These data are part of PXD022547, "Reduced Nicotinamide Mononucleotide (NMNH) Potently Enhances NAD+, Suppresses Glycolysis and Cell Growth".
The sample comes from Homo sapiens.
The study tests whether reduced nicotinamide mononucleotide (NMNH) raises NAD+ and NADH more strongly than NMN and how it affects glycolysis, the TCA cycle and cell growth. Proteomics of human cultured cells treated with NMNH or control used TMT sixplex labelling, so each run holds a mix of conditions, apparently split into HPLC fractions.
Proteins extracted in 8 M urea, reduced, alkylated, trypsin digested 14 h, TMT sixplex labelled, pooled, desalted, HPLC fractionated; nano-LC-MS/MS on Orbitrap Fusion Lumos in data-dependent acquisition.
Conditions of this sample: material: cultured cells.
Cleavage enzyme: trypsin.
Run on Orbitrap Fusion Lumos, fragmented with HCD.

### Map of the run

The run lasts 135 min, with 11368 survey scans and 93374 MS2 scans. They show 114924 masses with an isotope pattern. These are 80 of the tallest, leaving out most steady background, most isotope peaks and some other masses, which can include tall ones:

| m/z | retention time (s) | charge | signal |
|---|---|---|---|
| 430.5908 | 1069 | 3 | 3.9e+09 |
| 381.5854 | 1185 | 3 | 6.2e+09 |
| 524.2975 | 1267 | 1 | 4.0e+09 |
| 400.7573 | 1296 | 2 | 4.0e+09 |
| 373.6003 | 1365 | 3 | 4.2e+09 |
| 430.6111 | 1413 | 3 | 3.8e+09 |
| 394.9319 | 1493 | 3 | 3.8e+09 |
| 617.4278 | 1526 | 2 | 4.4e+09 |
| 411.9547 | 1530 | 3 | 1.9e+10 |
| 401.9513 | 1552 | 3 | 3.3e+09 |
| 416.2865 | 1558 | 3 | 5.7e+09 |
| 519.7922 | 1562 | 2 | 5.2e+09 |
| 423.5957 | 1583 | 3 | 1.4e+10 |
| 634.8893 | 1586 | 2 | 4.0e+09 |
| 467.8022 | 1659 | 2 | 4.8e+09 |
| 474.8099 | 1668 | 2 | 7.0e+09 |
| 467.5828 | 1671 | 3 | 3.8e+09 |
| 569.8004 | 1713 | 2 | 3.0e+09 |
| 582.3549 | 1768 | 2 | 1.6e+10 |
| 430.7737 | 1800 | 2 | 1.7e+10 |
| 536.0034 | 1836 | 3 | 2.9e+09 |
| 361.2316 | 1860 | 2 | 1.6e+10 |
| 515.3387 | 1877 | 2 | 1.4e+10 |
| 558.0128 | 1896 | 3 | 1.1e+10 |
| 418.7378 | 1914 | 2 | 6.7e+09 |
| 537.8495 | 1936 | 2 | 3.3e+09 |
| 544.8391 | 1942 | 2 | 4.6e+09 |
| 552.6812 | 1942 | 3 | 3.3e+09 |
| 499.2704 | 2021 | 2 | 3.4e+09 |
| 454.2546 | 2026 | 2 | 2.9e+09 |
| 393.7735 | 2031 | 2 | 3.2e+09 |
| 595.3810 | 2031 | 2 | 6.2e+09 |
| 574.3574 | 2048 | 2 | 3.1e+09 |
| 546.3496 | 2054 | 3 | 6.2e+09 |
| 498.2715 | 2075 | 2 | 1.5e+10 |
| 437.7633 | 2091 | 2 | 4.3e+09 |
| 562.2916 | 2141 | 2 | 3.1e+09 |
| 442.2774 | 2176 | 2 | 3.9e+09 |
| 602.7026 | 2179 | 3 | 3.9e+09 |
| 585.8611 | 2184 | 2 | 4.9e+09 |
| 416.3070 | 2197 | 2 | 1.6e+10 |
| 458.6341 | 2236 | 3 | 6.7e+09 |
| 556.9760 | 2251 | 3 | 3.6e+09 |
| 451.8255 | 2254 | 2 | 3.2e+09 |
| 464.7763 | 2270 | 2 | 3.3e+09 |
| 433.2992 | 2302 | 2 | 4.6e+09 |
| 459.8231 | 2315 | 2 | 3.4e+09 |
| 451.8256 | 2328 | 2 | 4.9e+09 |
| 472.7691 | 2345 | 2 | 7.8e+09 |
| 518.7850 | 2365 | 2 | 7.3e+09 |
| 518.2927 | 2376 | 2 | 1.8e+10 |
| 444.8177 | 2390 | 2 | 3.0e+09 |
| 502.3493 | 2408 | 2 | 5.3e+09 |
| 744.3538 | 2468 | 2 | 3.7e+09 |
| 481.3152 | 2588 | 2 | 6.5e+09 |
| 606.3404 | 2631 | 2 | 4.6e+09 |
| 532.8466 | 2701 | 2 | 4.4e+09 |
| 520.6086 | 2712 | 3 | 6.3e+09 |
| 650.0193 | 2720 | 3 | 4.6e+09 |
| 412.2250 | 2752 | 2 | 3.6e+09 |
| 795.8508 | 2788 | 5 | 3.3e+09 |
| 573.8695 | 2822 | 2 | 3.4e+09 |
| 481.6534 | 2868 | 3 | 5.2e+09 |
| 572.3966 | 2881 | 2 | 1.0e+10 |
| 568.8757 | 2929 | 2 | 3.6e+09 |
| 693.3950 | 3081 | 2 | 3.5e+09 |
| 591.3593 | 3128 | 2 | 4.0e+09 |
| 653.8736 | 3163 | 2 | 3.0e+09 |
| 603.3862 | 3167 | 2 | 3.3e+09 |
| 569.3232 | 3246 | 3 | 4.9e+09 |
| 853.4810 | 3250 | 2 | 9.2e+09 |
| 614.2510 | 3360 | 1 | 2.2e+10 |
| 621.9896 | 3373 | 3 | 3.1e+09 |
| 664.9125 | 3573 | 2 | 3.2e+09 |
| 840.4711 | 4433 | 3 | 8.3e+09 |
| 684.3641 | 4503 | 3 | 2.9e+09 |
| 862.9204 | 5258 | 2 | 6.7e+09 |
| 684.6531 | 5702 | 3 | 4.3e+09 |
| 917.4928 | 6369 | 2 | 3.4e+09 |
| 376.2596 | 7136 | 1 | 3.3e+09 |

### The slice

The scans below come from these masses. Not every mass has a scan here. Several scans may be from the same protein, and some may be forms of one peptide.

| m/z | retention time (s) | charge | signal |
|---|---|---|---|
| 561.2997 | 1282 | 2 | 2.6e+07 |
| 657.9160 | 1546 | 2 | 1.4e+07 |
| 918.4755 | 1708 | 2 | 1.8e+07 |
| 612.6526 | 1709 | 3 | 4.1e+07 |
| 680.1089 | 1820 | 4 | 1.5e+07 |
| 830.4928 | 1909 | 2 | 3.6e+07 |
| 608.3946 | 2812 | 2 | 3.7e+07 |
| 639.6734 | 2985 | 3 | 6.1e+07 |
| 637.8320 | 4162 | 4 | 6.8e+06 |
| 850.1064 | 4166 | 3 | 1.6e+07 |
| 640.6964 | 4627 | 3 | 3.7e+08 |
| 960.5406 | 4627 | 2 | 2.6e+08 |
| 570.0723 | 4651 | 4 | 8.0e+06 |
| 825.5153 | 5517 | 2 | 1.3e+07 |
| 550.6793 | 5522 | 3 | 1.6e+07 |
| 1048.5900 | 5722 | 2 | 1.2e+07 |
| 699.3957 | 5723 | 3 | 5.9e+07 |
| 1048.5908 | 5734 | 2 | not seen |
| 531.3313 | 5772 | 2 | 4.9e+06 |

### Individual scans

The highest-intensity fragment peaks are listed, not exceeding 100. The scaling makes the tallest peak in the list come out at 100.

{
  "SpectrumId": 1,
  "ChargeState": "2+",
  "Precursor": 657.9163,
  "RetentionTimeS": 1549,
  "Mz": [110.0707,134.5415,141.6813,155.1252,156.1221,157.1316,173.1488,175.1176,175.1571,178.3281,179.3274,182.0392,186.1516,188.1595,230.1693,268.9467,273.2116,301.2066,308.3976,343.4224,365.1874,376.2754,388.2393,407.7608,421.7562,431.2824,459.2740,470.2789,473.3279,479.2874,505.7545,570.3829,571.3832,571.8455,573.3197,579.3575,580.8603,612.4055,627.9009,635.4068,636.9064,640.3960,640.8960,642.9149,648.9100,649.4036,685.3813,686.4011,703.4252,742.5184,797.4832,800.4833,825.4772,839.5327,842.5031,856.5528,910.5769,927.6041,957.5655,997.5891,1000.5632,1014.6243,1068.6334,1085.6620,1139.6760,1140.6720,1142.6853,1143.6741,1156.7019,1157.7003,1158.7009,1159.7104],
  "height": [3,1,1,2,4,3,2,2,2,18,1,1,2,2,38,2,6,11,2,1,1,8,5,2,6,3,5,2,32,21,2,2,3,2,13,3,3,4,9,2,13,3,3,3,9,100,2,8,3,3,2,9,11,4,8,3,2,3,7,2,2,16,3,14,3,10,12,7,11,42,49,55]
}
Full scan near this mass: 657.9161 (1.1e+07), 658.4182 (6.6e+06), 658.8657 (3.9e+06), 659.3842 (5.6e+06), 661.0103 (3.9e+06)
Candidates:
1. (tmt)-ASANLRPK(tmt): 99%
Source protein: General transcription factor 3C polypeptide 1 (GTF3C1, Q12789)
Ion assignments: y1 = 376.2754, y2 = 473.3279, y4 = 742.5184, y5 = 856.5528, y6 = 927.6041, y7 = 1014.6243, b1 = 301.2066, b2 = 388.2393, b3 = 459.2740, b4 = 573.3197, b5 = 686.4011, b6 = 842.5031, b6²⁺ = 421.7562, b7²⁺ = 470.2789, y3-NH3 = 612.4055, y5-NH3 = 839.5327, y6-NH3 = 910.5769, y7-NH3 = 997.5891, b6-NH3 = 825.4772, a1 = 273.2116, a3 = 431.2824, prec-H2O²⁺ = 648.9100, prec-NH3²⁺ = 649.4036, cleaved tag = 230.1693

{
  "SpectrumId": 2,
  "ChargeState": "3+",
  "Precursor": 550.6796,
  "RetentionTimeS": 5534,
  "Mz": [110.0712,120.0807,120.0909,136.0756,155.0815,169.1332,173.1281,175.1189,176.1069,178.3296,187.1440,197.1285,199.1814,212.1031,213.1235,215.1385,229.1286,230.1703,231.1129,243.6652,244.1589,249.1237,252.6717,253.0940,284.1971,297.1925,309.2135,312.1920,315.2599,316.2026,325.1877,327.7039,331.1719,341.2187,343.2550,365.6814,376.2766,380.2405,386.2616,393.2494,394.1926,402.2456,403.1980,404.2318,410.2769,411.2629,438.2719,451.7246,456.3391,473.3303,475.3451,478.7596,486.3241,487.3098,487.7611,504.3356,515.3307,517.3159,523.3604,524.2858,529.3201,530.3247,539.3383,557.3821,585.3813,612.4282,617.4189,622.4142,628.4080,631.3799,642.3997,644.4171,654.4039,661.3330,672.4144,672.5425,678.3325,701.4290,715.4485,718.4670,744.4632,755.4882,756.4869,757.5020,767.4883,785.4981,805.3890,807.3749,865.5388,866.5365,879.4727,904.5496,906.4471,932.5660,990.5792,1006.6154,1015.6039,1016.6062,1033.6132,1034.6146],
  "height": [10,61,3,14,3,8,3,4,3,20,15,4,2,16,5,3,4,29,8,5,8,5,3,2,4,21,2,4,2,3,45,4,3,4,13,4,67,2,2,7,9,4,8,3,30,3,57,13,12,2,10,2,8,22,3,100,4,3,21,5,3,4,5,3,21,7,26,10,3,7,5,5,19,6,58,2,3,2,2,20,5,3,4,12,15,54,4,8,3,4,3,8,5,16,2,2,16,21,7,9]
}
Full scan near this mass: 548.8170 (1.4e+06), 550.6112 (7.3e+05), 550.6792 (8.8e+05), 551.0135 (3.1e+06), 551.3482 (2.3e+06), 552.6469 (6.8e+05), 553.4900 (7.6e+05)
Candidates:
1. (tmt)-LIESLFTIQK(tmt): 99%
Source protein: General transcription factor 3C polypeptide 1 (GTF3C1, Q12789)
Ion assignments: y1 = 376.2766, y2 = 504.3356, y2²⁺ = 252.6717, y3 = 617.4189, y3²⁺ = 309.2135, y4 = 718.4670, y5 = 865.5388, b1 = 343.2550, b2 = 456.3391, b3 = 585.3813, b4 = 672.4144, b5 = 785.4981, b6 = 932.5660, b7 = 1033.6132, y2-H2O = 486.3241, y2-NH3 = 487.3098, y2-NH3²⁺ = 244.1589, b5-H2O = 767.4883, b7-H2O = 1015.6039, a1 = 315.2599, a3 = 557.3821, a4 = 644.4171, a5 = 757.5020, int TI-CO = 187.1440, int TI-H2O = 197.1285, int TI = 215.1385, int FT-H2O = 231.1129, int FT = 249.1237, F immonium = 120.0807, cleaved tag = 230.1703

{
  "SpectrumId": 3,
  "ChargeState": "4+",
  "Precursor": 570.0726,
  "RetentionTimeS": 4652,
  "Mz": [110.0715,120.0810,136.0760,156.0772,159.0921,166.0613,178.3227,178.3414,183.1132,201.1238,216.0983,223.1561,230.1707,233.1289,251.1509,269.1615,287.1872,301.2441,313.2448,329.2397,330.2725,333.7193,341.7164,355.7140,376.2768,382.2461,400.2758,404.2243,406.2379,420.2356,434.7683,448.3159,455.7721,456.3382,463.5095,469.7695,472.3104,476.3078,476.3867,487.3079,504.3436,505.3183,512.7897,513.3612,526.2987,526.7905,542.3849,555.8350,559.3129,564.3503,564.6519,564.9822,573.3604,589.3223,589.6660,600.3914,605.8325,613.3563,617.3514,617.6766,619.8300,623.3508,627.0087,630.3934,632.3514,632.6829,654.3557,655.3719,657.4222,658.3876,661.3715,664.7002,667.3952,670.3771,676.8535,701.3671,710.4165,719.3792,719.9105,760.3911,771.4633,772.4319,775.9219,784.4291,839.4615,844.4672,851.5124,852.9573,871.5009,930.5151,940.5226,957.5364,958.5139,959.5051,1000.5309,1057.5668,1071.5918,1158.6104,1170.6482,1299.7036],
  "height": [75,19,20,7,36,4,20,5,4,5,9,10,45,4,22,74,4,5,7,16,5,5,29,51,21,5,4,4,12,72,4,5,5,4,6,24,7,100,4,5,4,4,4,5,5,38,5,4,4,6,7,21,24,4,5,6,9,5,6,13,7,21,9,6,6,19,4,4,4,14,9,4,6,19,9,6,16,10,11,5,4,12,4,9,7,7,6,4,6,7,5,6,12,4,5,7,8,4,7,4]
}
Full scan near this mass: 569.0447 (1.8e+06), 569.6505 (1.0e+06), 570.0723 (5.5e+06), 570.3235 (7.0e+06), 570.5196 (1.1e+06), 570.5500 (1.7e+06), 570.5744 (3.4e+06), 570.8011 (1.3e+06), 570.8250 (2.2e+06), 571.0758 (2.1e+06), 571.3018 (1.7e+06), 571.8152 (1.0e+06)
Candidates:
1. (tmt)-VFPHEVNWNK(tmt)WIHL: 99%
Source protein: General transcription factor 3C polypeptide 1 (GTF3C1, Q12789)
Ion assignments: y2 = 269.1615, y3 = 382.2461, y7²⁺ = 613.3563, y8²⁺ = 670.3771, y9²⁺ = 719.9105, y10²⁺ = 784.4291, y11²⁺ = 852.9573, b1 = 329.2397, b2 = 476.3078, b3 = 573.3604, b4 = 710.4165, b4²⁺ = 355.7140, b5 = 839.4615, b5²⁺ = 420.2356, b6²⁺ = 469.7695, b7²⁺ = 526.7905, b8²⁺ = 619.8300, b9²⁺ = 676.8535, b11³⁺ = 632.6829, y2-H2O = 251.1509, y10-NH3²⁺ = 775.9219, a1 = 301.2441, a2 = 448.3159, int NK(tmt) = 472.3104, int WNK(tmt) = 658.3876, int NWNK(tmt) = 772.4319, int WNK(tmt)W = 844.4672, H immonium = 110.0715, F immonium = 120.0810, W immonium = 159.0921, cleaved tag = 230.1707

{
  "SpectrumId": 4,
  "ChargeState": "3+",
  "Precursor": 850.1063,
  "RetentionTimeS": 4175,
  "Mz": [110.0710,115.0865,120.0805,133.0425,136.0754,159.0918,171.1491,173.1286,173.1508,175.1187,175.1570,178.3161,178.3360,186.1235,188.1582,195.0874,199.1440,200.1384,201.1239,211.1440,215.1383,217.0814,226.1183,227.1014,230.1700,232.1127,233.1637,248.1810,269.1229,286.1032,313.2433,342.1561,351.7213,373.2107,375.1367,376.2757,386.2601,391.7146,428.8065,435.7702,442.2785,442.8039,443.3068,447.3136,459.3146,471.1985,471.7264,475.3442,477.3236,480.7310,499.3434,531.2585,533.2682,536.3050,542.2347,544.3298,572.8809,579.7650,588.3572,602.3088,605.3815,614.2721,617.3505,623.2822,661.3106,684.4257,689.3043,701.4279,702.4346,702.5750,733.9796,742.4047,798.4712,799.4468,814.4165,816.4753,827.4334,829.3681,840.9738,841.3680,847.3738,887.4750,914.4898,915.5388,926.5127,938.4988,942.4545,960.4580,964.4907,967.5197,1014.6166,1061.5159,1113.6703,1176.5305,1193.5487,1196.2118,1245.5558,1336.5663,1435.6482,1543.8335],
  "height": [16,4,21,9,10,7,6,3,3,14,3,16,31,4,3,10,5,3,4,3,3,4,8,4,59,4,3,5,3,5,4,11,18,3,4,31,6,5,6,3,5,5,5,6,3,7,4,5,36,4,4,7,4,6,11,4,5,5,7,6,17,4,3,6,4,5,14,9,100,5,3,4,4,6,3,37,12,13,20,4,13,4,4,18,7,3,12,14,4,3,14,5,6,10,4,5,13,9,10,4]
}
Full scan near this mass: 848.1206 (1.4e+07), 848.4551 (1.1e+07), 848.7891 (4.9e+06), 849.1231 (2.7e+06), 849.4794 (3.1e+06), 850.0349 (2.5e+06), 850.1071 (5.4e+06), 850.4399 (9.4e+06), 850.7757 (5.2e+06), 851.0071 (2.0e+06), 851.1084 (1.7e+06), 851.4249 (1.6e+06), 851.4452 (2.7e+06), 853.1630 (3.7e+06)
Candidates:
1. GHFEAFGTLTDC(cam)VVVVNPQTK(tmt): 99%
Source protein: Heterogeneous nuclear ribonucleoprotein A0 (HNRNPA0, Q13151)
Ion assignments: y1 = 376.2757, y2 = 477.3236, y3 = 605.3815, y4 = 702.4346, y4²⁺ = 351.7213, y5 = 816.4753, y6 = 915.5388, y7 = 1014.6166, b2 = 195.0874, b3 = 342.1561, b4 = 471.1985, b5 = 542.2347, b6 = 689.3043, b8 = 847.3738, b9 = 960.4580, b9²⁺ = 480.7310, b10²⁺ = 531.2585, b11 = 1176.5305, b12 = 1336.5663, y2-H2O = 459.3146, y3-NH3 = 588.3572, y4-H2O = 684.4257, y5-H2O = 798.4712, y5-NH3 = 799.4468, b8-H2O = 829.3681, b9-H2O = 942.4545, b9-H2O²⁺ = 471.7264, b11-H2O²⁺ = 579.7650, a6 = 661.3106, int VV-CO = 171.1491, int VV = 199.1440, int TL = 215.1383, int TD = 217.0814, int PQ = 226.1183, int GTLT = 373.2107, H immonium = 110.0710, F immonium = 120.0805, C(cam) immonium = 133.0425, cleaved tag = 230.1700

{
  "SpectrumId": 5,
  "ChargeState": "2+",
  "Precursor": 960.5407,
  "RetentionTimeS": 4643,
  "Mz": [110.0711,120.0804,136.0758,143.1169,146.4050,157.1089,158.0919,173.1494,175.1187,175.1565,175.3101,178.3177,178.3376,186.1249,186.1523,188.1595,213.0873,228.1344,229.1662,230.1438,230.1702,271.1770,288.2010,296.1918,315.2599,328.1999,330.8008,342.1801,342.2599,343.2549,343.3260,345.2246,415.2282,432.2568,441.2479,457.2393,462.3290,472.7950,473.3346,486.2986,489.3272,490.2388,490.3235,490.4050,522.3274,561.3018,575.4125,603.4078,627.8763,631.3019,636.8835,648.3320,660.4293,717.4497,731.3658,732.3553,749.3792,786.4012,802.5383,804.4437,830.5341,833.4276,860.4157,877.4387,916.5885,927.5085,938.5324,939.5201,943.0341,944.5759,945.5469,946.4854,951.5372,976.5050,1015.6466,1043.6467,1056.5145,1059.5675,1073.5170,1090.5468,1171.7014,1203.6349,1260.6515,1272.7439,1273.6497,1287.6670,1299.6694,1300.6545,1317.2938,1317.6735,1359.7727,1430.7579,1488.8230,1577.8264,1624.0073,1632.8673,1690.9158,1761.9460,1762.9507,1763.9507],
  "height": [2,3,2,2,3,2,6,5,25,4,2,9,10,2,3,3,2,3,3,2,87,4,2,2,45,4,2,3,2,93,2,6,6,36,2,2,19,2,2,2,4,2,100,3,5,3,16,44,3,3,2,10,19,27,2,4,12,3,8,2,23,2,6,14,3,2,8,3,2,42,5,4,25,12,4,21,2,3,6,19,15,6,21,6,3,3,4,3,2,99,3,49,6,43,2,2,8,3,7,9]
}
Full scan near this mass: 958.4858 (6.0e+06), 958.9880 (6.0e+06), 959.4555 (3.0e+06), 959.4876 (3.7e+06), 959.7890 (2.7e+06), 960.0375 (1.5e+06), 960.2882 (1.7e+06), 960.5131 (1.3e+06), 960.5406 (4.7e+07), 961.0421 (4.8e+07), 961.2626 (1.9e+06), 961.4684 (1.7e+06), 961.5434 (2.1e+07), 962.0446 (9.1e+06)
Candidates:
1. (tmt)-LFIGGLNVQTSESGLR: 99%
Source protein: Heterogeneous nuclear ribonucleoprotein A0 (HNRNPA0, Q13151)
Ion assignments: y1 = 175.1187, y2 = 288.2010, y3 = 345.2246, y4 = 432.2568, y5 = 561.3018, y6 = 648.3320, y7 = 749.3792, y8 = 877.4387, y9 = 976.5050, y10 = 1090.5468, y11 = 1203.6349, y12 = 1260.6515, y13 = 1317.6735, y14 = 1430.7579, y15 = 1577.8264, b1 = 343.2549, b2 = 490.3235, b3 = 603.4078, b4 = 660.4293, b5 = 717.4497, b6 = 830.5341, b7 = 944.5759, b8 = 1043.6467, b9 = 1171.7014, b10 = 1272.7439, b11 = 1359.7727, b12 = 1488.8230, b14 = 1632.8673, y1-H2O = 157.1089, y1-NH3 = 158.0919, y2-NH3 = 271.1770, y3-NH3 = 328.1999, y4-NH3 = 415.2282, y6-NH3 = 631.3019, y7-H2O = 731.3658, y7-NH3 = 732.3553, y8-NH3 = 860.4157, y10-NH3 = 1073.5170, y13-H2O = 1299.6694, y13-NH3 = 1300.6545, a1 = 315.2599, a2 = 462.3290, a3 = 575.4125, a6 = 802.5383, a8 = 1015.6466, prec-H2O²⁺ = 951.5372, int LN = 228.1344, int NVQ = 342.1801, F immonium = 120.0804, cleaved tag = 230.1702

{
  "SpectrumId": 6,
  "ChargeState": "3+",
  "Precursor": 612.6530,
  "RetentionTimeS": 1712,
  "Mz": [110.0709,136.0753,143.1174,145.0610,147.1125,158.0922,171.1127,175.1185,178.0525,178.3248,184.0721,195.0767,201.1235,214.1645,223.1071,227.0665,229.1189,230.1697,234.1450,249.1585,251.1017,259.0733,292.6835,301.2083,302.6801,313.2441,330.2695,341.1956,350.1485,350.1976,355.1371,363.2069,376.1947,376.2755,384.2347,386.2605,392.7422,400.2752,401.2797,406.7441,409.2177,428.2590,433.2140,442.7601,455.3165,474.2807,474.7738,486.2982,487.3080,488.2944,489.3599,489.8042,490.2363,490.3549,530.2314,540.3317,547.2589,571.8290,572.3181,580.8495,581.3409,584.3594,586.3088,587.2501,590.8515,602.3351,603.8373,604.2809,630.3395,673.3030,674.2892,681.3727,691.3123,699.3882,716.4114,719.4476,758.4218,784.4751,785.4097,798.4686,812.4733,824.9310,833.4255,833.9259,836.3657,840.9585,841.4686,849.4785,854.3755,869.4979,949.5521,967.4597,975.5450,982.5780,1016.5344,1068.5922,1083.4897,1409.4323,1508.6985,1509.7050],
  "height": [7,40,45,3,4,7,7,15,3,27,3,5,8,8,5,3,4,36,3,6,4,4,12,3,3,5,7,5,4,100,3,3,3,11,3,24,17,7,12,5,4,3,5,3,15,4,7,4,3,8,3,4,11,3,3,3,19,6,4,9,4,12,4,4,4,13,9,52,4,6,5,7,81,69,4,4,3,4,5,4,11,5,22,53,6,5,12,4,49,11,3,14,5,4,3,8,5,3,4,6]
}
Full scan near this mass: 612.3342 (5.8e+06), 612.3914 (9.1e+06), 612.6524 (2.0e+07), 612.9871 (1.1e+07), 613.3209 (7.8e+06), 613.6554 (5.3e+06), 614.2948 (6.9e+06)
Candidates:
1. AVPK(tmt)EDIYSGGGGGGSR: 99%
Source protein: Heterogeneous nuclear ribonucleoprotein A0 (HNRNPA0, Q13151)
Ion assignments: y1 = 175.1185, y4 = 376.1947, y5 = 433.2140, y6 = 490.2363, y7 = 547.2589, y8 = 604.2809, y9 = 691.3123, y10 = 854.3755, y11 = 967.4597, y15²⁺ = 833.4255, b2 = 171.1127, b6 = 869.4979, b7 = 982.5780, y1-NH3 = 158.0922, y7-NH3 = 530.2314, y8-NH3 = 587.2501, y9-H2O = 673.3030, y9-NH3 = 674.2892, y10-H2O = 836.3657, a2 = 143.1174, int PK(tmt)E = 584.3594, int K(tmt)ED = 602.3351, int PK(tmt)ED = 699.3882, int PK(tmt)EDI = 812.4733, Y immonium = 136.0753, cleaved tag = 230.1697

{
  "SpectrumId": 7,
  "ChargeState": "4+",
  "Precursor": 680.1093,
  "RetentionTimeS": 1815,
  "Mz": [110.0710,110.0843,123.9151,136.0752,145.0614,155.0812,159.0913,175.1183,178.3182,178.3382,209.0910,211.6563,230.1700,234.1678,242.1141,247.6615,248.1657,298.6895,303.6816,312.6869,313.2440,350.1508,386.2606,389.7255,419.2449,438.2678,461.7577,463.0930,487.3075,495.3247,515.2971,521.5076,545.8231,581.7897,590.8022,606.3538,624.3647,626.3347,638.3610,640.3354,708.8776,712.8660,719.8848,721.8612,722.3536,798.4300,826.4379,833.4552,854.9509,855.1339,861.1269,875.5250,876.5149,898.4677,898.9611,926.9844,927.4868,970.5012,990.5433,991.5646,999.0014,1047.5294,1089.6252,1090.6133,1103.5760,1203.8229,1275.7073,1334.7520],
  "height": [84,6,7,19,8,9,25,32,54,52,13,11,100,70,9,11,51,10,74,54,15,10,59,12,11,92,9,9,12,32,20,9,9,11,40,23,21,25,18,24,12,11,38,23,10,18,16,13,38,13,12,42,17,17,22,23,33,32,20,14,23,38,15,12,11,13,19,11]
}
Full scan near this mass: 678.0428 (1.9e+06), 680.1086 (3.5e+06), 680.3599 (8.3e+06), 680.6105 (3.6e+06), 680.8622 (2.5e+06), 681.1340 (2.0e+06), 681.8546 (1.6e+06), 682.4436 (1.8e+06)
Candidates:
1. HK(tmt)EPGSGSGGGVYWVDSQQK(tmt)R: 99%
Source protein: Exosome complex component RRP40 (EXOSC3, Q9NQT5)
Ion assignments: y1 = 175.1183, y5 = 875.5250, y5²⁺ = 438.2678, y6 = 990.5433, y7 = 1089.6252, y8 = 1275.7073, y8²⁺ = 638.3610, y9²⁺ = 719.8848, y12²⁺ = 826.4379, y13²⁺ = 854.9509, y14²⁺ = 898.4677, y15²⁺ = 926.9844, y16²⁺ = 970.5012, y17²⁺ = 999.0014, y18²⁺ = 1047.5294, b2 = 495.3247, b2²⁺ = 248.1657, b3 = 624.3647, b3²⁺ = 312.6869, b5²⁺ = 389.7255, b7²⁺ = 461.7577, b11²⁺ = 590.8022, b12²⁺ = 640.3354, b13²⁺ = 721.8612, b3-H2O = 606.3538, b3-H2O²⁺ = 303.6816, b11-H2O²⁺ = 581.7897, b13-H2O²⁺ = 712.8660, int GS = 145.0614, int PG = 155.0812, int PGS = 242.1141, int YW = 350.1508, int K(tmt)E = 487.3075, H immonium = 110.0710, Y immonium = 136.0752, W immonium = 159.0913, cleaved tag = 230.1700, y15²⁺ 13C = 927.4868

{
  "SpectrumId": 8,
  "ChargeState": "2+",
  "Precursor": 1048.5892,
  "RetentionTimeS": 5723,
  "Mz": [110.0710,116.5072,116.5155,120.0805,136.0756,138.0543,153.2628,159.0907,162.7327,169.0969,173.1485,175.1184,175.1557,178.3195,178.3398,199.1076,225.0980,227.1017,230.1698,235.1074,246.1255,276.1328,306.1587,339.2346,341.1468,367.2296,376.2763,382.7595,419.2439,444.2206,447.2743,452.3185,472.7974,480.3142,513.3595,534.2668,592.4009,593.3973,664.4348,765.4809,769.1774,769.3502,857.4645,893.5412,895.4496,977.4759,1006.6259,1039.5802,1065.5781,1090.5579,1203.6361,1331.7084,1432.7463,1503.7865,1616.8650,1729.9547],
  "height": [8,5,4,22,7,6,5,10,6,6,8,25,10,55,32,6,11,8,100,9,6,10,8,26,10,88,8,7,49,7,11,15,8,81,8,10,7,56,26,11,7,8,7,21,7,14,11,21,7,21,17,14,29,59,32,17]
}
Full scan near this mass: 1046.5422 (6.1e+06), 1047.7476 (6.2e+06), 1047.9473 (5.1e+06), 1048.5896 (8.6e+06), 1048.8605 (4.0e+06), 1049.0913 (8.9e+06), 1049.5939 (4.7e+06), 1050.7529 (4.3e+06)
Candidates:
1. (tmt)-HLIATQLLSNLEDIMR: 99%
Source protein: Adhesion G protein-coupled receptor E5 (ADGRE5, P48960)
Ion assignments: y1 = 175.1184, y2 = 306.1587, y3 = 419.2439, y4 = 534.2668, y8 = 977.4759, y9 = 1090.5579, y10 = 1203.6361, y11 = 1331.7084, y12 = 1432.7463, y13 = 1503.7865, y14 = 1616.8650, y15 = 1729.9547, b1 = 367.2296, b2 = 480.3142, b3 = 593.3973, b4 = 664.4348, b5 = 765.4809, b6 = 893.5412, b7 = 1006.6259, a1 = 339.2346, a2 = 452.3185, prec-H2O²⁺ = 1039.5802, H immonium = 110.0710, cleaved tag = 230.1698

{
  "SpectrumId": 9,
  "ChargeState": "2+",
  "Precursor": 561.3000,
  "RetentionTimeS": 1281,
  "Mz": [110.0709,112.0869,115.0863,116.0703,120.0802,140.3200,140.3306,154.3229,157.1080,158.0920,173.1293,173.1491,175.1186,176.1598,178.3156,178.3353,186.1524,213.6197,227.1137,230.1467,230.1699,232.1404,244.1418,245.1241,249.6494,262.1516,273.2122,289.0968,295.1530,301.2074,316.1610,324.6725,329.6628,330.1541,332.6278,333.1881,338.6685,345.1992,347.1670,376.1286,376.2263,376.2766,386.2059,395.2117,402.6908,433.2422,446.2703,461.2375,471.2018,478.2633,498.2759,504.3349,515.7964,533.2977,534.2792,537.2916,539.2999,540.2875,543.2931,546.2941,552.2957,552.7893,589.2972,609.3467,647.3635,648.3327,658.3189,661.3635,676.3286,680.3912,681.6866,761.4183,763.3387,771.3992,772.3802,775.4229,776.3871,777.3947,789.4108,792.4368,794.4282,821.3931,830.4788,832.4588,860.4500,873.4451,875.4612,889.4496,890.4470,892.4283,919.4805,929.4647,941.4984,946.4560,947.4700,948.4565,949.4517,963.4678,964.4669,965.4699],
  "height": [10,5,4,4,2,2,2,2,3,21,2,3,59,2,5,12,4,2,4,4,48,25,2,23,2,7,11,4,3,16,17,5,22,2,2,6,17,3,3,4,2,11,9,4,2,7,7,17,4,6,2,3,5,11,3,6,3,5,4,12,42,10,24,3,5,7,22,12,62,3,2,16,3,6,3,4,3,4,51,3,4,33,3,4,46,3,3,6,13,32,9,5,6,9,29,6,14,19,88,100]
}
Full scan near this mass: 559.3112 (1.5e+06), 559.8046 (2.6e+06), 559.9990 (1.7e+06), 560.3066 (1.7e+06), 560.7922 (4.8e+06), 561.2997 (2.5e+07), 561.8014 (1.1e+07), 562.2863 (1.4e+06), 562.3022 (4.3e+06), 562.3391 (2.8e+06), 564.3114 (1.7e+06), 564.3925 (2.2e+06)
Candidates:
1. (tmt)-AC(cam)QSLASR: 99%
Source protein: General transcription factor 3C polypeptide 1 (GTF3C1, Q12789)
Ion assignments: y1 = 175.1186, y2 = 262.1516, y3 = 333.1881, y4 = 446.2703, y6 = 661.3635, y7 = 821.3931, b1 = 301.2074, b2 = 461.2375, b3 = 589.2972, b4 = 676.3286, b5 = 789.4108, b6 = 860.4500, y1-H2O = 157.1080, y1-NH3 = 158.0920, y2-H2O = 244.1418, y2-NH3 = 245.1241, y3-NH3 = 316.1610, y7-NH3²⁺ = 402.6908, b4-H2O = 658.3189, b5-H2O = 771.3992, b5-NH3 = 772.3802, b7-H2O = 929.4647, a1 = 273.2122, a2 = 433.2422, a4 = 648.3327, a5 = 761.4183, a6 = 832.4588, prec-H2O²⁺ = 552.2957, prec-NH3²⁺ = 552.7893, int C(cam)Q = 289.0968, int C(cam)QS = 376.1286, R-NH3 immonium = 112.0869, cleaved tag = 230.1699

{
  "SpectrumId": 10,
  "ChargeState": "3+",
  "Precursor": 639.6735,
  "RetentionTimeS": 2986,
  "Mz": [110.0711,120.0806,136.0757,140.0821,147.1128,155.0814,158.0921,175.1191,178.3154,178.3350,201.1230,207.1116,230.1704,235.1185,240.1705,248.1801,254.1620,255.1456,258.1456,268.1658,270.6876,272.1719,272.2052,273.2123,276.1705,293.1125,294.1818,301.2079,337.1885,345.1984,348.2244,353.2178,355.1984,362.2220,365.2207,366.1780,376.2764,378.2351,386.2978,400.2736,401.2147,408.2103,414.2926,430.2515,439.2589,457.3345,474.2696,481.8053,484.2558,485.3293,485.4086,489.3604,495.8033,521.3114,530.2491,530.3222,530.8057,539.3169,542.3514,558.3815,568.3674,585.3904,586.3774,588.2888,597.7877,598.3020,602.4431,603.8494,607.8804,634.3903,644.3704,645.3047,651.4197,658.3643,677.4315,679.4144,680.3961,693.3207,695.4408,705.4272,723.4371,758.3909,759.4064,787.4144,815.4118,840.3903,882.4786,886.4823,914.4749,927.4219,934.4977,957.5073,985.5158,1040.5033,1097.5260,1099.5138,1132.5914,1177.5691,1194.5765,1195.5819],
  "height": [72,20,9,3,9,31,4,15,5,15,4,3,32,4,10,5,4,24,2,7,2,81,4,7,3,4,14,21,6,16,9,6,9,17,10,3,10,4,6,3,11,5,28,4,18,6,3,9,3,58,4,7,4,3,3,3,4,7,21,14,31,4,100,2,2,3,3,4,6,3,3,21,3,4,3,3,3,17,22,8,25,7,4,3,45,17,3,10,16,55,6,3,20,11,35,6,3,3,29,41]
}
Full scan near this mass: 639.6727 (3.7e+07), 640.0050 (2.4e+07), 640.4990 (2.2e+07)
Candidates:
1. (tmt)-ALATHPGISFYEEPR: 99%
Source protein: General transcription factor 3C polypeptide 1 (GTF3C1, Q12789)
Ion assignments: y1 = 175.1191, y2 = 272.1719, y3 = 401.2147, y5 = 693.3207, y6 = 840.3903, y7 = 927.4219, y8 = 1040.5033, y9 = 1097.5260, y10 = 1194.5765, y10²⁺ = 597.7877, b1 = 301.2079, b2 = 414.2926, b3 = 485.3293, b4 = 586.3774, b5 = 723.4371, b5²⁺ = 362.2220, b7²⁺ = 439.2589, b8²⁺ = 495.8033, b9²⁺ = 539.3169, y1-NH3 = 158.0921, y2-H2O = 254.1620, y2-NH3 = 255.1456, b4-H2O = 568.3674, b5-H2O = 705.4272, b5-H2O²⁺ = 353.2178, b7-H2O²⁺ = 430.2515, b10-H2O²⁺ = 603.8494, a1 = 273.2123, a2 = 386.2978, a3 = 457.3345, a4 = 558.3815, a5 = 695.4408, int PG = 155.0814, int IS = 201.1230, int HP = 235.1185, int GIS = 258.1456, int PGI = 268.1658, int YE = 293.1125, int PGIS = 355.1984, H immonium = 110.0711, F immonium = 120.0806, Y immonium = 136.0757, cleaved tag = 230.1704, y10 13C = 1195.5819

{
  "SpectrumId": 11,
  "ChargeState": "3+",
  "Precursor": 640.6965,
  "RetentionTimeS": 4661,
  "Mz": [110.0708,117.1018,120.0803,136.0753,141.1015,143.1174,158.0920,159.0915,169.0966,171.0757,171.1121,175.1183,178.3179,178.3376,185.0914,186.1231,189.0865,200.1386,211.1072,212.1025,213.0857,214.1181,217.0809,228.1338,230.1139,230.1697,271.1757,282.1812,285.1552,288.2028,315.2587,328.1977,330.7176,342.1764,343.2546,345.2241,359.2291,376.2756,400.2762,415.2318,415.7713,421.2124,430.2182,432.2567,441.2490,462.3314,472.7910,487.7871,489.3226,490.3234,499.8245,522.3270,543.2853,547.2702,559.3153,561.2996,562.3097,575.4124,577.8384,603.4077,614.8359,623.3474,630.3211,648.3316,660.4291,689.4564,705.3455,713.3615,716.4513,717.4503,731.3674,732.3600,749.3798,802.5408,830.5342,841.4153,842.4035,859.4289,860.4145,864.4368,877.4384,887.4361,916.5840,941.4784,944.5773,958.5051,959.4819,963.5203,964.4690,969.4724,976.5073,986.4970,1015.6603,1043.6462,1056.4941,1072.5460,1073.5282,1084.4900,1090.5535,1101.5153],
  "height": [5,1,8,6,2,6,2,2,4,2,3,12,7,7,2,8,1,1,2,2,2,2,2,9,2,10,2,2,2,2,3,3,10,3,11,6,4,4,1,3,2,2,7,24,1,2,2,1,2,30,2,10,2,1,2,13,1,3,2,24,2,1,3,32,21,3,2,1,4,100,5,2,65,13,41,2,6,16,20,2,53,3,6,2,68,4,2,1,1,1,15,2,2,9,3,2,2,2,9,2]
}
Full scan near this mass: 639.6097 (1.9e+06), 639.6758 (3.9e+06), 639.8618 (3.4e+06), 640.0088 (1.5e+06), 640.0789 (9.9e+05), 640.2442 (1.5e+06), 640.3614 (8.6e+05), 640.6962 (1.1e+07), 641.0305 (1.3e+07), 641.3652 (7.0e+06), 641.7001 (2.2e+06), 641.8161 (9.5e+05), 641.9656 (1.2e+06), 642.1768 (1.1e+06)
Same neutral mass as scan 5, at another charge and at about the same time. Recurring here: scan 5's y3, y4, y5, y6, y7, y8, y9 and y10.
Candidates:
1. (tmt)-LFIGGLNVQTSESGLR: 99%
Source protein: Heterogeneous nuclear ribonucleoprotein A0 (HNRNPA0, Q13151)
Ion assignments: y1 = 175.1183, y2 = 288.2028, y3 = 345.2241, y4 = 432.2567, y5 = 561.2996, y6 = 648.3316, y7 = 749.3798, y8 = 877.4384, y9 = 976.5073, y10 = 1090.5535, b1 = 343.2546, b2 = 490.3234, b3 = 603.4077, b4 = 660.4291, b5 = 717.4503, b6 = 830.5342, b7 = 944.5773, b8 = 1043.6462, y1-NH3 = 158.0920, y2-NH3 = 271.1757, y3-NH3 = 328.1977, y4-NH3 = 415.2318, y5-H2O = 543.2853, y6-H2O = 630.3211, y7-H2O = 731.3674, y7-NH3 = 732.3600, y8-H2O = 859.4289, y8-NH3 = 860.4145, y8-H2O²⁺ = 430.2182, y9-H2O = 958.5051, y9-NH3 = 959.4819, y10-H2O = 1072.5460, y10-NH3 = 1073.5282, a1 = 315.2587, a2 = 462.3314, a3 = 575.4124, a5 = 689.4564, a6 = 802.5408, a7 = 916.5840, int IG-CO = 143.1174, int TS-H2O = 171.0757, int IG = 171.1121, int NV-CO = 186.1231, int TS = 189.0865, int LN-CO = 200.1386, int QT-H2O = 212.1025, int NV = 214.1181, int SE = 217.0809, int LN = 228.1338, int QT = 230.1139, int GLN = 285.1552, int NVQ = 342.1764, F immonium = 120.0803, cleaved tag = 230.1697

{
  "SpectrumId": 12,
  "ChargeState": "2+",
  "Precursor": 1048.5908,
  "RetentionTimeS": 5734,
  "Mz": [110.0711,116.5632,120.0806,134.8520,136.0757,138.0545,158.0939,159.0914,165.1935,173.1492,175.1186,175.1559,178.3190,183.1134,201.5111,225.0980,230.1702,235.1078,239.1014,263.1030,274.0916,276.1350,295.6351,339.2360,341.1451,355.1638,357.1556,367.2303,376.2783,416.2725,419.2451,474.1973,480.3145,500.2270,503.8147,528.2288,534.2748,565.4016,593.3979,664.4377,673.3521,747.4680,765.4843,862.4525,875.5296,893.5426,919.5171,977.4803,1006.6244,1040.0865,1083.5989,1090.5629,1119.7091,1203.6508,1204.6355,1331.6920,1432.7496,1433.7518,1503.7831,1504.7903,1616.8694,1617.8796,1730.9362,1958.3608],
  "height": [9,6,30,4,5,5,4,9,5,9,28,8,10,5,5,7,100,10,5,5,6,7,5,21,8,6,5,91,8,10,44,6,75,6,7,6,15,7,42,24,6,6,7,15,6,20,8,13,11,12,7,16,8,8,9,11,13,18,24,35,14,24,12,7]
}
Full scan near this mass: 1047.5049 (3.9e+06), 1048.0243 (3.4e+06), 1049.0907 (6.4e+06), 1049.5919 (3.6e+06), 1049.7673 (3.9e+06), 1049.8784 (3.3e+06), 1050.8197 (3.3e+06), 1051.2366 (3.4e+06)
Same precursor as scan 8 and at about the same time. Shared peaks include scan 8's y4, y8, y9, y10, y11, y12, y13 and y14.
Candidates:
1. (tmt)-HLIATQLLSNLEDIMR: 99%
Source protein: Adhesion G protein-coupled receptor E5 (ADGRE5, P48960)
Ion assignments: y1 = 175.1186, y3 = 419.2451, y4 = 534.2748, y8 = 977.4803, y9 = 1090.5629, y10 = 1203.6508, y11 = 1331.6920, y12 = 1432.7496, y13 = 1503.7831, y14 = 1616.8694, b1 = 367.2303, b2 = 480.3145, b3 = 593.3979, b4 = 664.4377, b5 = 765.4843, b6 = 893.5426, b7 = 1006.6244, b8 = 1119.7091, y1-NH3 = 158.0939, b5-H2O = 747.4680, b6-H2O = 875.5296, a1 = 339.2360, a3 = 565.4016, prec-NH3²⁺ = 1040.0865, H immonium = 110.0711, cleaved tag = 230.1702, y12 13C = 1433.7518, y13 13C = 1504.7903, y14 13C = 1617.8796

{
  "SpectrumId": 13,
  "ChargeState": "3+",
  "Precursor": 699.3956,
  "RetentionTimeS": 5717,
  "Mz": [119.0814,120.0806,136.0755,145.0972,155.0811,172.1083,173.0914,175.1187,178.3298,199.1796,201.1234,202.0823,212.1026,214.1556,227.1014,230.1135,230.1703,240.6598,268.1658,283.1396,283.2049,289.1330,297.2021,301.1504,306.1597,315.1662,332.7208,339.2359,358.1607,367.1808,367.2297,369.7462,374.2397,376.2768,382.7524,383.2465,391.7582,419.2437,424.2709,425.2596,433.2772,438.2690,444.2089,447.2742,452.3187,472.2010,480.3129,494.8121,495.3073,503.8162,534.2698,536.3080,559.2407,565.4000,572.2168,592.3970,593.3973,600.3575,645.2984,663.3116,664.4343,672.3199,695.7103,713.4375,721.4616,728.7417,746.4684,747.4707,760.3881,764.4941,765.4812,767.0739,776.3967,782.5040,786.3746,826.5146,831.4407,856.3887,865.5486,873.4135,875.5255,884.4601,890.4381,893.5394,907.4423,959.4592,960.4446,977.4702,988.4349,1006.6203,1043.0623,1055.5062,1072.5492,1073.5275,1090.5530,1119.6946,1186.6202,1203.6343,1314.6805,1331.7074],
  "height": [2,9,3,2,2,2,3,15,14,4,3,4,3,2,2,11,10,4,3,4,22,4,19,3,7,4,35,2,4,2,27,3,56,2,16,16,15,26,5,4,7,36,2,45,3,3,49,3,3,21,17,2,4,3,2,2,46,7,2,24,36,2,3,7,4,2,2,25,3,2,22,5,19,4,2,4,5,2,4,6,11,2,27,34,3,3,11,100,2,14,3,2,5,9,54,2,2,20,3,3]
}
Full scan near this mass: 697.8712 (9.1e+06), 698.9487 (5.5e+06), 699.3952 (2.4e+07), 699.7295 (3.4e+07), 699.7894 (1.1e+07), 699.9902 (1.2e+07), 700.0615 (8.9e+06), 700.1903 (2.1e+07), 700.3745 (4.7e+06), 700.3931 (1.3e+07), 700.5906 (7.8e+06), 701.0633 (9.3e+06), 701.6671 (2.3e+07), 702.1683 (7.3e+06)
The same neutral mass as scan 8, at another charge and at about the same time. The peaks in common include scan 8's y1, y2, y3, y4, y8, y9, y10 and y11.
Candidates:
1. (tmt)-HLIATQLLSNLEDIMR: 99%
Source protein: Adhesion G protein-coupled receptor E5 (ADGRE5, P48960)
Ion assignments: y1 = 175.1187, y2 = 306.1597, y3 = 419.2437, y4 = 534.2698, y5 = 663.3116, y6 = 776.3967, y7 = 890.4381, y8 = 977.4702, y9 = 1090.5530, y10 = 1203.6343, y11 = 1331.7074, b1 = 367.2297, b2 = 480.3129, b2²⁺ = 240.6598, b3 = 593.3973, b3²⁺ = 297.2021, b4 = 664.4343, b4²⁺ = 332.7208, b5 = 765.4812, b5²⁺ = 383.2465, b6 = 893.5394, b6²⁺ = 447.2742, b7 = 1006.6203, b7²⁺ = 503.8162, y2-NH3 = 289.1330, y5-H2O = 645.2984, y7-NH3 = 873.4135, y8-H2O = 959.4592, y8-NH3 = 960.4446, y9-H2O = 1072.5492, y9-NH3 = 1073.5275, y10-NH3 = 1186.6202, y11-NH3 = 1314.6805, b5-H2O = 747.4707, b5-H2O²⁺ = 374.2397, b6-H2O = 875.5255, b6-H2O²⁺ = 438.2690, b7-H2O²⁺ = 494.8121, b7-NH3²⁺ = 495.3073, a1 = 339.2359, a2 = 452.3187, a3 = 565.4000, a6 = 865.5486, int AT-CO = 145.0972, int AT-H2O = 155.0811, int AT = 173.0914, int LS = 201.1234, int SN = 202.0823, int TQ-H2O = 212.1026, int TQ = 230.1135, int ATQ-H2O = 283.1396, int ATQ = 301.1504, int LSN = 315.1662, int LED = 358.1607, int SNLE = 444.2089, int NLED = 472.2010, cleaved tag = 230.1703

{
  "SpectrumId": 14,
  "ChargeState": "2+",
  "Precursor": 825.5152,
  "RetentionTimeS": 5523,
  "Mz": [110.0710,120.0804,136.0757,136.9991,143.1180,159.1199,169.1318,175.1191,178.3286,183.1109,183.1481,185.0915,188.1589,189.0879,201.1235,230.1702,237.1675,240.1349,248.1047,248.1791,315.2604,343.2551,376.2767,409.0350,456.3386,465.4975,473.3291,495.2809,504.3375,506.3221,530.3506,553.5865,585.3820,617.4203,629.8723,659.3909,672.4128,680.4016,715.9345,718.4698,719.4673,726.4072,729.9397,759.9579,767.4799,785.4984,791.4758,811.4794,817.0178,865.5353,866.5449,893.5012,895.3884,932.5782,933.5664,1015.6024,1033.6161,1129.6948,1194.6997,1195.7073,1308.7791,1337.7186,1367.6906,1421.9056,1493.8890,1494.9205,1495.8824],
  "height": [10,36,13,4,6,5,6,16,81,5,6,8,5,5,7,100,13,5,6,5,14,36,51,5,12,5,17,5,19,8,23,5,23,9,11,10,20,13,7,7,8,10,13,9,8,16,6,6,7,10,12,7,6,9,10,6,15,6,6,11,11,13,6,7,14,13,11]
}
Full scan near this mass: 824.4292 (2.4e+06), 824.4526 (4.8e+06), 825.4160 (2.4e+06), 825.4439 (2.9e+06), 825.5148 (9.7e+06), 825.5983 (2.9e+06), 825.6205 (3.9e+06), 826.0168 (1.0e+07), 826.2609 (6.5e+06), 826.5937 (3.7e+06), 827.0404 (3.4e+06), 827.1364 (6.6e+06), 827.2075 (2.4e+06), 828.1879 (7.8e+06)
Same neutral mass as scan 2, at another charge and at about the same time. Shared peaks include scan 2's b5, b6, b7, y1, y2, y3, y4 and y5.
Candidates:
1. (tmt)-LIESLFTIQK(tmt): 99%
Source protein: General transcription factor 3C polypeptide 1 (GTF3C1, Q12789)
Ion assignments: y1 = 376.2767, y2 = 504.3375, y3 = 617.4203, y4 = 718.4698, y5 = 865.5353, y8 = 1194.6997, b1 = 343.2551, b2 = 456.3386, b3 = 585.3820, b4 = 672.4128, b5 = 785.4984, b6 = 932.5782, b7 = 1033.6161, b5-H2O = 767.4799, b7-H2O = 1015.6024, a1 = 315.2604, F immonium = 120.0804, cleaved tag = 230.1702

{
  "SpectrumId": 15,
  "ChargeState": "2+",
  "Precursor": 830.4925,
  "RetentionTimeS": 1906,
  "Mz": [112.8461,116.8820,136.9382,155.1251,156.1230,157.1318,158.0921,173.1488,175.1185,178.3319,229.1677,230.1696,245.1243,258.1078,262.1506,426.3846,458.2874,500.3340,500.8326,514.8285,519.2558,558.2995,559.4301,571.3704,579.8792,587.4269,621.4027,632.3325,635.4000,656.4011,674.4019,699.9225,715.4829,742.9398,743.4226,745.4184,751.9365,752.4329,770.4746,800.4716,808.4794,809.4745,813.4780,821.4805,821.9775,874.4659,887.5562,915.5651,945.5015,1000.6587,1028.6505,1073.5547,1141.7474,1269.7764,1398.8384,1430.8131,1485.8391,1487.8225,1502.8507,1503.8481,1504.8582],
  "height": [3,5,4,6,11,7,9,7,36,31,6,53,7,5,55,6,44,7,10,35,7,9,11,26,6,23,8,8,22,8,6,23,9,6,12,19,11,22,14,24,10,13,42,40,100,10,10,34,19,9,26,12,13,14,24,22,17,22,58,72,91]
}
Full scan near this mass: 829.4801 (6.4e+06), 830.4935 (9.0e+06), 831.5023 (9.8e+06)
Candidates:
1. (tmt)-K(tmt)QAEILQESR: 99%
Source protein: Tubulin-specific chaperone A (TBCA, O75347)
Ion assignments: y1 = 175.1185, y2 = 262.1506, y4 = 519.2558, y5 = 632.3325, y6 = 745.4184, y7 = 874.4659, y8 = 945.5015, y9 = 1073.5547, b1 = 587.4269, b2 = 715.4829, b4 = 915.5651, b5 = 1028.6505, b5²⁺ = 514.8285, b6 = 1141.7474, b6²⁺ = 571.3704, b7 = 1269.7764, b7²⁺ = 635.4000, b8 = 1398.8384, b8²⁺ = 699.9225, y1-NH3 = 158.0921, y2-NH3 = 245.1243, a1 = 559.4301, a5 = 1000.6587, prec-H2O²⁺ = 821.4805, prec-NH3²⁺ = 821.9775, int QE = 258.1078, cleaved tag = 230.1696

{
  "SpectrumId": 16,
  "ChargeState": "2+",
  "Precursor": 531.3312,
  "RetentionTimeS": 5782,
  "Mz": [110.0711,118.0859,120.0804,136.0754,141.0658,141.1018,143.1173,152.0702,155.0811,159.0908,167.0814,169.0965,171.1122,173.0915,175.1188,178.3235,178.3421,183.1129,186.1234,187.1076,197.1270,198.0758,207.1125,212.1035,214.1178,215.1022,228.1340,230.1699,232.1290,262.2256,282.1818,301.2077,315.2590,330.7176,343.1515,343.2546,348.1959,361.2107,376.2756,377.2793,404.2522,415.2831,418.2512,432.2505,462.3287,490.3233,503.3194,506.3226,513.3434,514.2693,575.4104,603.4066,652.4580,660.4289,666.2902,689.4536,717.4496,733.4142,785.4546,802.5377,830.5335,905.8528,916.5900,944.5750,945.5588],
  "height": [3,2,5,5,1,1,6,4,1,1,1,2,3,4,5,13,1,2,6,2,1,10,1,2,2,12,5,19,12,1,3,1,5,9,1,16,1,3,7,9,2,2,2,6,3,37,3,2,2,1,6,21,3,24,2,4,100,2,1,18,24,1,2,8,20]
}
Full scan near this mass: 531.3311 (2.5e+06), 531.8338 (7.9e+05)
Compared with scan 5, the neutral mass is about 858.42 Da lighter. Recurring here: scan 5's b1, b2, b3, b4, b5, b6 and b7. Moved by the same mass: scan 5's y9 to 118.0859 (y1 here), y10 to 232.1290 (y2 here).
Candidates:
1. (tmt)-LFIGGLNV: 99%
Source protein: Heterogeneous nuclear ribonucleoprotein A0 (HNRNPA0, Q13151)
Ion assignments: y1 = 118.0859, y2 = 232.1290, b1 = 343.2546, b2 = 490.3233, b3 = 603.4066, b4 = 660.4289, b5 = 717.4496, b6 = 830.5335, b7 = 944.5750, y2-H2O = 214.1178, y2-NH3 = 215.1022, a1 = 315.2590, a2 = 462.3287, a3 = 575.4104, a5 = 689.4536, a6 = 802.5377, int IG-CO = 143.1173, int IG = 171.1122, int LN = 228.1340, F immonium = 120.0804, cleaved tag = 230.1699

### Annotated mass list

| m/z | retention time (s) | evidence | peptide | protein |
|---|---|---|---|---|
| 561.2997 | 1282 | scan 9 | (tmt)-AC(cam)QSLASR | GTF3C1 |
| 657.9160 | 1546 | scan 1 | (tmt)-ASANLRPK(tmt) | GTF3C1 |
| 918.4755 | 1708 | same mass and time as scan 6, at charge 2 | AVPK(tmt)EDIYSGGGGGGSR | HNRNPA0 |
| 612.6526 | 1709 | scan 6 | AVPK(tmt)EDIYSGGGGGGSR | HNRNPA0 |
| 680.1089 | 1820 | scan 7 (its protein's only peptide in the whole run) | HK(tmt)EPGSGSGGGVYWVDSQQK(tmt)R | EXOSC3 (rests on one peptide) |
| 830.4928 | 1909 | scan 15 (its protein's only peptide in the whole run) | (tmt)-K(tmt)QAEILQESR | TBCA (rests on one peptide) |
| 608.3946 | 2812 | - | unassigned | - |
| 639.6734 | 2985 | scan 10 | (tmt)-ALATHPGISFYEEPR | GTF3C1 |
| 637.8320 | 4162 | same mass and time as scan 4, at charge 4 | GHFEAFGTLTDC(cam)VVVVNPQTK(tmt) | HNRNPA0 |
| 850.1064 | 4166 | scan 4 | GHFEAFGTLTDC(cam)VVVVNPQTK(tmt) | HNRNPA0 |
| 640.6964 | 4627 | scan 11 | (tmt)-LFIGGLNVQTSESGLR | HNRNPA0 |
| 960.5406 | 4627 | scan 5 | (tmt)-LFIGGLNVQTSESGLR | HNRNPA0 |
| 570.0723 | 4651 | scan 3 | (tmt)-VFPHEVNWNK(tmt)WIHL | GTF3C1 |
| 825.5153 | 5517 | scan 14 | (tmt)-LIESLFTIQK(tmt) | GTF3C1 |
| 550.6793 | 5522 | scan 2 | (tmt)-LIESLFTIQK(tmt) | GTF3C1 |
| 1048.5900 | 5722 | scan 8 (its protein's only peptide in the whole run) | (tmt)-HLIATQLLSNLEDIMR | ADGRE5 (rests on one peptide) |
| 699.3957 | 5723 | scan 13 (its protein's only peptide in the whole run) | (tmt)-HLIATQLLSNLEDIMR | ADGRE5 (rests on one peptide) |
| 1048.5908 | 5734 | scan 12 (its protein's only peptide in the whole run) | (tmt)-HLIATQLLSNLEDIMR | ADGRE5 (rests on one peptide) |
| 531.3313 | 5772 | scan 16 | (tmt)-LFIGGLNV | HNRNPA0 |

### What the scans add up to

- Scans 1, 2, 3, 9, 10 and 14: 5 peptides of General transcription factor 3C polypeptide 1 (GTF3C1, Q12789). These scans cover residues 50-64, 500-507, 543-550, 630-639 and 2096-2109 of its 2109 residues.
- Scans 4, 5, 6, 11 and 16: 4 peptides of Heterogeneous nuclear ribonucleoprotein A0 (HNRNPA0, Q13151). These scans cover residues 9-45 and 173-189 of its 305 residues.